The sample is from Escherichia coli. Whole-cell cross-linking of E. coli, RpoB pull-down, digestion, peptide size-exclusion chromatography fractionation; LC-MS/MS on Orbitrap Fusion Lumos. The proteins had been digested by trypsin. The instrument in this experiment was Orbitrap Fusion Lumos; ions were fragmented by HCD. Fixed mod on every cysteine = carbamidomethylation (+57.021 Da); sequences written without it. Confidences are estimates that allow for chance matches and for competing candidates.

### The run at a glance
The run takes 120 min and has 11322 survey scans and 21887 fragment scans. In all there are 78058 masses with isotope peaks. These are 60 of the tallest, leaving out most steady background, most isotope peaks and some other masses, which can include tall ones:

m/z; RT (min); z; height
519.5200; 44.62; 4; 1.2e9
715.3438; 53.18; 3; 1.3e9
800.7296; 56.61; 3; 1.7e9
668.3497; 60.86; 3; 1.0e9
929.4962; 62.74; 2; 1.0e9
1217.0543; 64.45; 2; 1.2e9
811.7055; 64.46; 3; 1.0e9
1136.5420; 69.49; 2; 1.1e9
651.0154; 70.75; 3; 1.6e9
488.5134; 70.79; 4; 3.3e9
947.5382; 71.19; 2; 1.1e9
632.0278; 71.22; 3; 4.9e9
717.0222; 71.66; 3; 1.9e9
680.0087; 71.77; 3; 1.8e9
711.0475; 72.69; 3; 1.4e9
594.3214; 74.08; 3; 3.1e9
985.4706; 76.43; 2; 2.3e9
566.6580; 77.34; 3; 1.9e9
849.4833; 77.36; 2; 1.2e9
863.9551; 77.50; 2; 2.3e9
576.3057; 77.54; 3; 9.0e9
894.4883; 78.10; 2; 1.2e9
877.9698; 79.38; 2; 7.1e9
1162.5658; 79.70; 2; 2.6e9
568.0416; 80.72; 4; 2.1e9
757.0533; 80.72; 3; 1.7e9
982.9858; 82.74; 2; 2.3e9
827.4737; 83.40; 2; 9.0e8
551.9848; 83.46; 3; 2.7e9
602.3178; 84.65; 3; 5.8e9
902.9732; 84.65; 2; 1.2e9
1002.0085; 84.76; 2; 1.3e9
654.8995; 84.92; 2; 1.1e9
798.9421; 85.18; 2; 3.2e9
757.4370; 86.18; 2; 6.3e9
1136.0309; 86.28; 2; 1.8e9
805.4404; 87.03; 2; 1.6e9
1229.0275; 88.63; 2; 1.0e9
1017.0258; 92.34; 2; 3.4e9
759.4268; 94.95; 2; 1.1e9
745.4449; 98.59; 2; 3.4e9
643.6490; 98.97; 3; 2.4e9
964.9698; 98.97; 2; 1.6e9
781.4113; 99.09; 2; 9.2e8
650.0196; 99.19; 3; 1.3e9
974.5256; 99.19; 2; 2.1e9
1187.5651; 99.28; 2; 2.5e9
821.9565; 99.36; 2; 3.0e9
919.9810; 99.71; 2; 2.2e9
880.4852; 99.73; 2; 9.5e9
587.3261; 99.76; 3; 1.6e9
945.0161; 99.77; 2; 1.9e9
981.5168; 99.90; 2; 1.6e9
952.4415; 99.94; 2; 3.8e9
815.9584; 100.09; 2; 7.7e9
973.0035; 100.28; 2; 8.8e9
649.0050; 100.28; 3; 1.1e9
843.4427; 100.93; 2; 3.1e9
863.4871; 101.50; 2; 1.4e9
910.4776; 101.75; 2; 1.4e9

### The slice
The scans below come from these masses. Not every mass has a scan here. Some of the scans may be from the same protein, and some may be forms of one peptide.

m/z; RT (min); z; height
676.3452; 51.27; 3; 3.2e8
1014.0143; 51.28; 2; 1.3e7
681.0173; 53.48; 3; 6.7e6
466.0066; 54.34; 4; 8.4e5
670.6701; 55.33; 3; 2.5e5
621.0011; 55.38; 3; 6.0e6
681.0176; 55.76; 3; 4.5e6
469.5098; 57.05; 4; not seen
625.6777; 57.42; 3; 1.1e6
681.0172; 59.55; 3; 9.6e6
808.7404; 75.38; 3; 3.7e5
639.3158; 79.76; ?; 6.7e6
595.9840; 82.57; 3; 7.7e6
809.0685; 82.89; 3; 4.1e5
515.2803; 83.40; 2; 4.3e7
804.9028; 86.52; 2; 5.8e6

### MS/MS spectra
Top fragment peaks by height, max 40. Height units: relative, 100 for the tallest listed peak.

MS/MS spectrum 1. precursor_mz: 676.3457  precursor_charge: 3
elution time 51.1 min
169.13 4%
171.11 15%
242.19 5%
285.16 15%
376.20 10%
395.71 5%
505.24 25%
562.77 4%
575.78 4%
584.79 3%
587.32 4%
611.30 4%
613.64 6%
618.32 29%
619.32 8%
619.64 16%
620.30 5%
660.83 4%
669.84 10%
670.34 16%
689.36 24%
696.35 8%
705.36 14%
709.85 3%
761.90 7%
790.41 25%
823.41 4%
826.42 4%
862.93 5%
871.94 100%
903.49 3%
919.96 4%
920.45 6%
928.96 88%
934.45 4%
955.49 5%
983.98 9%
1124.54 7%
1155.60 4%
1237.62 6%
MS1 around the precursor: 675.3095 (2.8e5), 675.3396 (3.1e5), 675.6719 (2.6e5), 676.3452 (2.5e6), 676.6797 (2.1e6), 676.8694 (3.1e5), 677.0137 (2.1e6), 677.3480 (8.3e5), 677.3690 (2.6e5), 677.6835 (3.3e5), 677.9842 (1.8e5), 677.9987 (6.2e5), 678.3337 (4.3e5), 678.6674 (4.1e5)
Shortlist: {"AVNPNIRDDELTAIESNR": 0.99}
Ions assigned: 376.20 = y3, 505.24 = y4, 618.32 = y5, 689.36 = y6, 790.41 = y7, 395.71 = y7 2+, 903.49 = y8, 709.85 = y12 2+, 823.41 = y14 2+, 871.94 = y15 2+, 928.96 = y16 2+, 619.64 = y16 3+, 171.11 = b2, 285.16 = b3, 1124.54 = b10, 562.77 = b10 2+, 1237.62 = b11, 619.32 = b11 2+, 669.84 = b12 2+, 705.36 = b13 2+, 761.90 = b14 2+, 826.42 = b15 2+, 862.93 = y15-H2O 2+, 919.96 = y16-H2O 2+, 920.45 = y16-NH3 2+, 660.83 = b12-H2O 2+, 696.35 = b13-H2O 2+, 670.34 = prec-H2O 3+

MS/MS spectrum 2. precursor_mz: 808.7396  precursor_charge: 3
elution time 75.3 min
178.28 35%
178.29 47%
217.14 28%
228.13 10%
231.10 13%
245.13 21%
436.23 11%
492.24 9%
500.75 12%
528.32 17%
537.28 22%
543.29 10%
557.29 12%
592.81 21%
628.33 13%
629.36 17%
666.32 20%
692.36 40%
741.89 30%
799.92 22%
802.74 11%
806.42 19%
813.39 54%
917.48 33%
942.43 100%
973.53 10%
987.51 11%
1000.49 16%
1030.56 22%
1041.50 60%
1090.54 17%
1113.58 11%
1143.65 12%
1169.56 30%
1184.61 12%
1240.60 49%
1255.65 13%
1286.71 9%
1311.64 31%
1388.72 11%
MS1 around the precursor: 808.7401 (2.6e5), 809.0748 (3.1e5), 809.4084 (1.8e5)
Shortlist: {"MLLDKNGNNLAAQVEFETFNR": 0.99}
Ions assigned: 436.23 = y3, 537.28 = y4, 666.32 = y5, 813.39 = y6, 942.43 = y7, 1041.50 = y8, 1169.56 = y9, 1240.60 = y10, 1311.64 = y11, 1090.54 = y19 2+, 245.13 = b2, 1000.49 = b9, 500.75 = b9 2+, 1113.58 = b10, 557.29 = b10 2+, 1184.61 = b11, 592.81 = b11 2+, 1255.65 = b12, 628.33 = b12 2+, 692.36 = b13 2+, 741.89 = b14 2+, 806.42 = b15 2+, 492.24 = b9-NH3 2+, 217.14 = a2, 802.74 = prec-H2O 3+, 228.13 = int(NL), 231.10 = int(ET)

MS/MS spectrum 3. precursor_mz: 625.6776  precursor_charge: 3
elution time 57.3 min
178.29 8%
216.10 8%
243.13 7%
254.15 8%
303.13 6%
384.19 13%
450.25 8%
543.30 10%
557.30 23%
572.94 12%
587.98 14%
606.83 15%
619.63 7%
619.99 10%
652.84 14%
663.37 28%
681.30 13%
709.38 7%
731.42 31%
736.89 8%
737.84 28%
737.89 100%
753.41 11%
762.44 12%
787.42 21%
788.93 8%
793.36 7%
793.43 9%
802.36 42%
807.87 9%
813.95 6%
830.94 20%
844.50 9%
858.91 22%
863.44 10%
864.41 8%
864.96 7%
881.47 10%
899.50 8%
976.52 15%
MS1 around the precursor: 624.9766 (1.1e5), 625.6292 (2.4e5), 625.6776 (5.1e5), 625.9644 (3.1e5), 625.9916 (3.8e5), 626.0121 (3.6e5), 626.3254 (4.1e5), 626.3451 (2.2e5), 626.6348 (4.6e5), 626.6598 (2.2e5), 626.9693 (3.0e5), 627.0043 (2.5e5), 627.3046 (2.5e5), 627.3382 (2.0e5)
Shortlist: {"IGQAHDIQIHVPYLE[+14.0157]K": 0.90}
Ions assigned: 663.37 = y5, 762.44 = y6, 899.50 = y7, 450.25 = y7 2+, 753.41 = y12 2+, 788.93 = y13 2+, 881.47 = y15 2+, 587.98 = y15 3+, 863.44 = b8, 976.52 = b9, 557.30 = b10 2+, 606.83 = b11 2+, 736.89 = b13 2+, 793.43 = b14 2+, 864.96 = b15 2+

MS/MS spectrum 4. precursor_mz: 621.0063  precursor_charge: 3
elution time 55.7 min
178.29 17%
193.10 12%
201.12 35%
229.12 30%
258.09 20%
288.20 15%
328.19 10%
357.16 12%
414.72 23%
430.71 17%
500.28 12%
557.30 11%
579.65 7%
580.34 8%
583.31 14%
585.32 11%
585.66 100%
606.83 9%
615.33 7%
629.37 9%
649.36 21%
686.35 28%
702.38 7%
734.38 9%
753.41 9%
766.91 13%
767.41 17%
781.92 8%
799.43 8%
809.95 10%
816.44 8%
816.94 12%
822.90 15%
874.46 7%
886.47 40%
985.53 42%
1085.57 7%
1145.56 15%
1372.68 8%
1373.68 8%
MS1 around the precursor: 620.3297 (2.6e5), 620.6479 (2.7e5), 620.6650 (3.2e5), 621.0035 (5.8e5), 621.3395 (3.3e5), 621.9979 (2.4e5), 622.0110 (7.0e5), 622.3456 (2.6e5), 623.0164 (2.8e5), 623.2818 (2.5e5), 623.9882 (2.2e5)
Relative to scan 3, this peptide measures about 14.01 Da lighter. Shared peaks include that scan's b10 2+ and b11 2+. Shifted by that mass, divided by the ion's charge: scan 3's y5 to 649.36, y13 2+ to 781.92, y15 2+ to 874.46, y15 3+ to 583.31.
Shortlist: {"IGQAHDIQIHVPYLEK": 0.90}
Ions assigned: 649.36 = y5, 781.92 = y13 2+, 874.46 = y15 2+, 583.31 = y15 3+, 557.30 = b10 2+, 606.83 = b11 2+, 615.33 = prec-NH3 3+

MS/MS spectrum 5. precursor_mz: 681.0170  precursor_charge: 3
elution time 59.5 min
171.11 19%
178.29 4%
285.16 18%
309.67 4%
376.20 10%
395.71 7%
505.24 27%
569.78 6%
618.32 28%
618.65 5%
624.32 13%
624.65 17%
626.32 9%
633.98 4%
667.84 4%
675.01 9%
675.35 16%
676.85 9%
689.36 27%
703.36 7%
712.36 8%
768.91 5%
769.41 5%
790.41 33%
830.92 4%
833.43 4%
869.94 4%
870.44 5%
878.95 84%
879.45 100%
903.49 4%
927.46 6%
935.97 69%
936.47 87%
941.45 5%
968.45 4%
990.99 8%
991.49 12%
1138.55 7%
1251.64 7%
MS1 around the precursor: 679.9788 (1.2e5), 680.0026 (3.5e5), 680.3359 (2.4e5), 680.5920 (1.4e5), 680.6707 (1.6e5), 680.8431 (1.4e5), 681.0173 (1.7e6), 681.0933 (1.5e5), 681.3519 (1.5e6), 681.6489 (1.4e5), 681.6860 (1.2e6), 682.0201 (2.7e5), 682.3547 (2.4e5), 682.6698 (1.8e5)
Shortlist: {"AVNPNIRDDE[+14.0157]LTAIESNR": 0.15, "AVNPNIR[+14.0157]DDELTAIESNR": 0.10, "AVNPNIRD[+14.0157]DELTAIESNR": 0.05, "AVNPNIRDD[+14.0157]ELTAIESNR": 0.05}
Ions assigned (first sequence): 376.20 = y3, 505.24 = y4, 618.32 = y5, 309.67 = y5 2+, 689.36 = y6, 790.41 = y7, 395.71 = y7 2+, 903.49 = y8, 878.95 = y15 2+, 935.97 = y16 2+, 624.32 = y16 3+, 171.11 = b2, 285.16 = b3, 1138.55 = b10, 569.78 = b10 2+, 1251.64 = b11, 626.32 = b11 2+, 676.85 = b12 2+, 712.36 = b13 2+, 768.91 = b14 2+, 833.43 = b15 2+, 869.94 = y15-H2O 2+, 870.44 = y15-NH3 2+, 927.46 = y16-NH3 2+, 667.84 = b12-H2O 2+, 703.36 = b13-H2O 2+, 675.01 = prec-H2O 3+, 675.35 = prec-NH3 3+, 624.65 = y16 3+ iso1, 769.41 = b14 2+ iso1, 879.45 = y15 2+ iso1, 936.47 = y16 2+ iso1

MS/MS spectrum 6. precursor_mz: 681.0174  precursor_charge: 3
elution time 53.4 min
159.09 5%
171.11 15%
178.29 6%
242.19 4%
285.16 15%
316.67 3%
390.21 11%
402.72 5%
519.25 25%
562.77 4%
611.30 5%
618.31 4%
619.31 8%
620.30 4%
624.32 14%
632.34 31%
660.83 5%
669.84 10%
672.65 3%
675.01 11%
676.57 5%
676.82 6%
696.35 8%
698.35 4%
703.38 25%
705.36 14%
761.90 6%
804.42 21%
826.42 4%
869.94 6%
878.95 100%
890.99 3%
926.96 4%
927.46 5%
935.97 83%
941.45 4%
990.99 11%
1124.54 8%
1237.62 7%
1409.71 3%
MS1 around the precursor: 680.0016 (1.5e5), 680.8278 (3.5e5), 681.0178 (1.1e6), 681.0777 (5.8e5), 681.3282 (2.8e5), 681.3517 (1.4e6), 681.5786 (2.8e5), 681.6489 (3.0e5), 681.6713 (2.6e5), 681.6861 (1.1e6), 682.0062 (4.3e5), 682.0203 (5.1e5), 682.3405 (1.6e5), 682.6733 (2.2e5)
Against scan 1, this peptide measures about 14.02 Da heavier. The peaks in common include that scan's b10, b10 2+, b11, b11 2+, b12 2+, b13 2+, b14 2+ and b15 2+. Shifted by that mass: scan 1's y3 to 390.21, y4 to 519.25, y5 to 632.34, y6 to 703.38, y7 to 804.42.
Shortlist: {"AVNPNIRDDELTAIESNR[+14.0157]": 0.75, "AVNPNIRDDELTAIE[+14.0157]SNR": 0.15}
Ions assigned (first sequence): 390.21 = y3, 519.25 = y4, 632.34 = y5, 316.67 = y5 2+, 703.38 = y6, 804.42 = y7, 402.72 = y7 2+, 878.95 = y15 2+, 935.97 = y16 2+, 624.32 = y16 3+, 171.11 = b2, 285.16 = b3, 1124.54 = b10, 562.77 = b10 2+, 1237.62 = b11, 619.31 = b11 2+, 669.84 = b12 2+, 1409.71 = b13, 705.36 = b13 2+, 761.90 = b14 2+, 826.42 = b15 2+, 869.94 = b16 2+, 926.96 = b17 2+, 927.46 = y16-NH3 2+, 660.83 = b12-H2O 2+, 696.35 = b13-H2O 2+, 675.01 = prec-H2O 3+

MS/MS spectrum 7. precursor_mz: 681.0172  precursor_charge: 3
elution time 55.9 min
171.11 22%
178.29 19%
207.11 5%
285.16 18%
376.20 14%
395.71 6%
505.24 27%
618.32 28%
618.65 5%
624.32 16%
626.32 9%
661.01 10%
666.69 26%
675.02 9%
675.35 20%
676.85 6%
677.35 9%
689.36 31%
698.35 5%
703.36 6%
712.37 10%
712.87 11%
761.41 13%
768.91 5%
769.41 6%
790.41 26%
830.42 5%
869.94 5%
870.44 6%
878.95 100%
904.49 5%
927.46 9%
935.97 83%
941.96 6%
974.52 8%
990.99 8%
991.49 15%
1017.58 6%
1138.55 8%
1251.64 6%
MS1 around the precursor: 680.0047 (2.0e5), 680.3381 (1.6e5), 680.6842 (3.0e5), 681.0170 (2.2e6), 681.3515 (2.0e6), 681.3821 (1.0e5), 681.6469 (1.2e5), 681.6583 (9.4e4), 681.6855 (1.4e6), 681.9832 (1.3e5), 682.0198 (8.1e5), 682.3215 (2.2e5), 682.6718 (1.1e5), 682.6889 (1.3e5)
Shortlist: {"AVNPNIRDDE[+14.0157]LTAIESNR": 0.35, "AVNPNIR[+14.0157]DDELTAIESNR": 0.20, "AVNPNIRD[+14.0157]DELTAIESNR": 0.15, "AVNPNIRDD[+14.0157]ELTAIESNR": 0.15}
Ions assigned (first sequence): 376.20 = y3, 505.24 = y4, 618.32 = y5, 689.36 = y6, 790.41 = y7, 395.71 = y7 2+, 830.42 = y14 2+, 878.95 = y15 2+, 935.97 = y16 2+, 624.32 = y16 3+, 171.11 = b2, 285.16 = b3, 1138.55 = b10, 1251.64 = b11, 626.32 = b11 2+, 676.85 = b12 2+, 712.37 = b13 2+, 768.91 = b14 2+, 869.94 = y15-H2O 2+, 870.44 = y15-NH3 2+, 927.46 = y16-NH3 2+, 703.36 = b13-H2O 2+, 675.02 = prec-H2O 3+, 675.35 = prec-NH3 3+, 677.35 = b12 2+ iso1, 712.87 = b13 2+ iso1, 769.41 = b14 2+ iso1

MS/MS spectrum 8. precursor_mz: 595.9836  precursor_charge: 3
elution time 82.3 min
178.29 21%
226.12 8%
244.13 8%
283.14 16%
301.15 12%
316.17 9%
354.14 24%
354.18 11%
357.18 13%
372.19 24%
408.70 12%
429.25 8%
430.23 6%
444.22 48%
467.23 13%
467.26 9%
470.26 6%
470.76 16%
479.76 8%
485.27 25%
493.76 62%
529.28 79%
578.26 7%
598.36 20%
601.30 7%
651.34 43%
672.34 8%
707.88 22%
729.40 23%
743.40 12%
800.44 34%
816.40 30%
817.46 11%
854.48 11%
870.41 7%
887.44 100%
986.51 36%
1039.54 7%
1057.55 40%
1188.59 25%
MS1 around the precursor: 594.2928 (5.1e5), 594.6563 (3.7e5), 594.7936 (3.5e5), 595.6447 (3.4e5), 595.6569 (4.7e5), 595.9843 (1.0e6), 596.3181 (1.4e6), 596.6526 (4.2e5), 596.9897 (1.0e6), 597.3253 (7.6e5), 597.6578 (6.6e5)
Shortlist: {"NYRPVADAVAMLLAGN[-17.0265]K": 0.75}
Ions assigned: 244.13 = y2, 301.15 = y3, 372.19 = y4, 485.27 = y5, 598.36 = y6, 729.40 = y7, 800.44 = y8, 816.40 = b7, 408.70 = b7 2+, 887.44 = b8, 444.22 = b8 2+, 986.51 = b9, 493.76 = b9 2+, 1057.55 = b10, 529.28 = b10 2+, 1188.59 = b11, 651.34 = b12 2+, 707.88 = b13 2+, 743.40 = b14 2+, 226.12 = y2-H2O, 283.14 = y3-H2O, 354.18 = y4-H2O, 870.41 = b8-NH3, 1039.54 = b10-H2O, 316.17 = int(AML), 357.18 = int(VADA), 429.25 = int(AMLL)

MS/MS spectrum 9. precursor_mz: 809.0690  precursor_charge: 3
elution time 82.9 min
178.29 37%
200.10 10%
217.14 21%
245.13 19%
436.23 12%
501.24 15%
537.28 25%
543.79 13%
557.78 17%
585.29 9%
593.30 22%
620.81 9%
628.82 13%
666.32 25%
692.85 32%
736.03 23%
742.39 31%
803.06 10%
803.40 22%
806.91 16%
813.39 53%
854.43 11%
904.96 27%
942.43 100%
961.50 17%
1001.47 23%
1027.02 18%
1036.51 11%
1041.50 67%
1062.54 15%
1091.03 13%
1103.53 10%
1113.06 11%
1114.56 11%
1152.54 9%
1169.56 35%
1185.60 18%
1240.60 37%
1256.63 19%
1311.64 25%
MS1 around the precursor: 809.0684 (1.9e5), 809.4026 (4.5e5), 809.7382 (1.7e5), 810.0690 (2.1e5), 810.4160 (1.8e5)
Relative to scan 2, the neutral mass is about 0.99 Da heavier. Shared peaks include that scan's y4, y5, y6, y7, y8, y9, y10 and y11. Moved by the same mass, divided by the ion's charge: that scan's b9 to 1001.47, b9 2+ to 501.24, b10 to 1114.56, b10 2+ to 557.78, b11 to 1185.60.
Shortlist: {"MLLDKN[+0.9840]GNNLAAQVEFETFNR": 0.75, "MLLDKNGNN[+0.9840]LAAQVEFETFNR": 0.10, "MLLDKNGN[+0.9840]NLAAQVEFETFNR": 0.10}
Ions assigned (first sequence): 436.23 = y3, 537.28 = y4, 666.32 = y5, 813.39 = y6, 942.43 = y7, 1041.50 = y8, 1169.56 = y9, 585.29 = y9 2+, 1240.60 = y10, 620.81 = y10 2+, 1311.64 = y11, 1091.03 = y19 2+, 245.13 = b2, 1001.47 = b9, 501.24 = b9 2+, 1114.56 = b10, 557.78 = b10 2+, 1185.60 = b11, 593.30 = b11 2+, 1256.63 = b12, 628.82 = b12 2+, 692.85 = b13 2+, 742.39 = b14 2+, 806.91 = b15 2+, 1152.54 = y9-NH3, 217.14 = a2, 803.06 = prec-H2O 3+, 803.40 = prec-NH3 3+, 200.10 = int(AQ)

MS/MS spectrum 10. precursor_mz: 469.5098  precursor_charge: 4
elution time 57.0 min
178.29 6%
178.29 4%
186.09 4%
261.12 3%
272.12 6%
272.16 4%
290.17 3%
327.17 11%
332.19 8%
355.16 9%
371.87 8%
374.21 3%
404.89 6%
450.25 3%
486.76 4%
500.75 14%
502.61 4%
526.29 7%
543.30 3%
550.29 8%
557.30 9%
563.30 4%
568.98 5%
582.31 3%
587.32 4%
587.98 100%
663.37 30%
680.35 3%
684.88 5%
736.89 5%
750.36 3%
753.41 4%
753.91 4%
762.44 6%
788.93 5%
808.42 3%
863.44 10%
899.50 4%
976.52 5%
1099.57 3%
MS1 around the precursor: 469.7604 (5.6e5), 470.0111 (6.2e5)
Same neutral mass as scan 3, in a different charge state and at about the same time. Recurring here: that scan's b13 2+, y5, y6, y7, y7 2+, y12 2+, y13 2+ and y15 3+.
Shortlist: {"IGQAHDIQIHVPYLE[+14.0157]K": 0.85}
Ions assigned: 290.17 = y2, 663.37 = y5, 332.19 = y5 2+, 762.44 = y6, 899.50 = y7, 450.25 = y7 2+, 684.88 = y11 2+, 753.41 = y12 2+, 502.61 = y12 3+, 788.93 = y13 2+, 526.29 = y13 3+, 568.98 = y14 3+, 587.98 = y15 3+, 863.44 = b8, 976.52 = b9, 557.30 = b10 2+, 371.87 = b10 3+, 404.89 = b11 3+, 736.89 = b13 2+, 272.16 = y2-H2O, 186.09 = int(GQ), 261.12 = int(PY), 374.21 = int(PYL), 753.91 = y12 2+ iso1

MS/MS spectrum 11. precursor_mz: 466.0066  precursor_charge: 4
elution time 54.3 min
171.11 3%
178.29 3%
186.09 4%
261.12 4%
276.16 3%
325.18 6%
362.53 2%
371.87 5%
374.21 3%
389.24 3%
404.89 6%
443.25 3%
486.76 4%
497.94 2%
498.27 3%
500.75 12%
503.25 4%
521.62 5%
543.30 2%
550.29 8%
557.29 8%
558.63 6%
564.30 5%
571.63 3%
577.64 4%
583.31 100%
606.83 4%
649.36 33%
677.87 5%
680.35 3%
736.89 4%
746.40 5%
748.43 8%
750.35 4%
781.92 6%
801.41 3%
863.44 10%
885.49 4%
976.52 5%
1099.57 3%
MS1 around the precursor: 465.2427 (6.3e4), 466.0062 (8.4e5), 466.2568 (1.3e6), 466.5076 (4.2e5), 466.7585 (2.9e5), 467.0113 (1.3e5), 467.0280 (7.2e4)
Same neutral mass as scan 4, at another charge. The peaks in common include scan 4's b10 2+, b11 2+, y5, y13 2+ and y15 3+.
Shortlist: {"IGQAHDIQIHVPYLEK": 0.98}
Ions assigned: 276.16 = y2, 389.24 = y3, 649.36 = y5, 325.18 = y5 2+, 748.43 = y6, 885.49 = y7, 443.25 = y7 2+, 677.87 = y11 2+, 746.40 = y12 2+, 497.94 = y12 3+, 781.92 = y13 2+, 521.62 = y13 3+, 564.30 = y14 3+, 583.31 = y15 3+, 171.11 = b2, 863.44 = b8, 976.52 = b9, 557.29 = b10 2+, 371.87 = b10 3+, 606.83 = b11 2+, 404.89 = b11 3+, 736.89 = b13 2+, 186.09 = int(GQ), 261.12 = int(PY), 374.21 = int(PYL), 503.25 = int(PYLE), 498.27 = y12 3+ iso1

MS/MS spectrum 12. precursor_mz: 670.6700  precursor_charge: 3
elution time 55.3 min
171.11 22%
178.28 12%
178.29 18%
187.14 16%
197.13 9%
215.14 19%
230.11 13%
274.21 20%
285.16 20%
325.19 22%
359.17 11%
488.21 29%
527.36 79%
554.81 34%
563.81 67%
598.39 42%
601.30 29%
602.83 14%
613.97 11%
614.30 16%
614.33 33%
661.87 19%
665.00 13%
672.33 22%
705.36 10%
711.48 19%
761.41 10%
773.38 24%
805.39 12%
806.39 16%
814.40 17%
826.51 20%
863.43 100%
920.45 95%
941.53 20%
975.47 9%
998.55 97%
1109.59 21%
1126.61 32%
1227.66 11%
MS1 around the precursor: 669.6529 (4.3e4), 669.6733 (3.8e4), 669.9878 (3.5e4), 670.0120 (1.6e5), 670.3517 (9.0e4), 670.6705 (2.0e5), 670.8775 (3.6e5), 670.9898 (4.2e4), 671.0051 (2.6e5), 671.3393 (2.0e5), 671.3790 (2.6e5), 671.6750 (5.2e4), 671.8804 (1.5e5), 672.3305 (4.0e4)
Shortlist: {"AVNPNIRDDELTAIESN[-17.0265]R": 0.40}
Ions assigned: 359.17 = y3, 488.21 = y4, 601.30 = y5, 672.33 = y6, 773.38 = y7, 863.43 = y15 2+, 920.45 = y16 2+, 613.97 = y16 3+, 171.11 = b2, 285.16 = b3, 705.36 = b13 2+, 806.39 = y14-NH3 2+, 665.00 = prec-NH3 3+, 325.19 = int(PNI), 614.30 = y16 3+ iso1

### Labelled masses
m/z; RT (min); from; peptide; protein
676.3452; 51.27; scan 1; AVNPNIRDDELTAIESNR; rapA
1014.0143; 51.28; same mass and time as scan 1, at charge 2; AVNPNIRDDELTAIESNR; rapA
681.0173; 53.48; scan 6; AVNPNIRDDELTAIESNR[+14.0157] (site uncertain); rapA
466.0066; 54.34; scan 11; IGQAHDIQIHVPYLEK; rapA
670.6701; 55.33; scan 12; AVNPNIRDDELTAIESN[-17.0265]R (only a guess); rapA, if the peptide is right
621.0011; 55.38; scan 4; IGQAHDIQIHVPYLEK; rapA
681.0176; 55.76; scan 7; AVNPNIRDDE[+14.0157]LTAIESNR (site uncertain); rapA
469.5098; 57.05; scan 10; IGQAHDIQIHVPYLE[+14.0157]K; rapA
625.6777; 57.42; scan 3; IGQAHDIQIHVPYLE[+14.0157]K; rapA
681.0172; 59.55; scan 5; AVNPNIRDDE[+14.0157]LTAIESNR (only a guess); rapA, if the peptide is right
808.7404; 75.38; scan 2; MLLDKNGNNLAAQVEFETFNR; rapA
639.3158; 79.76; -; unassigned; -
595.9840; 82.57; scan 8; NYRPVADAVAMLLAGN[-17.0265]K (uncertain); rapA, if the peptide is right
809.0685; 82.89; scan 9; MLLDKN[+0.9840]GNNLAAQVEFETFNR (site uncertain); rapA
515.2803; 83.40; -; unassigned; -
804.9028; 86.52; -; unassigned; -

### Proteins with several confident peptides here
- Scans 1, 2, 3, 4, 6, 7, 9, 10 and 11: 3 peptides of RNA polymerase-associated protein RapA (rapA, P60241). These scans cover residues 600-615, 843-863 and 926-943 of its 968 residues. Scans 5, 8 and 12 may belong here too.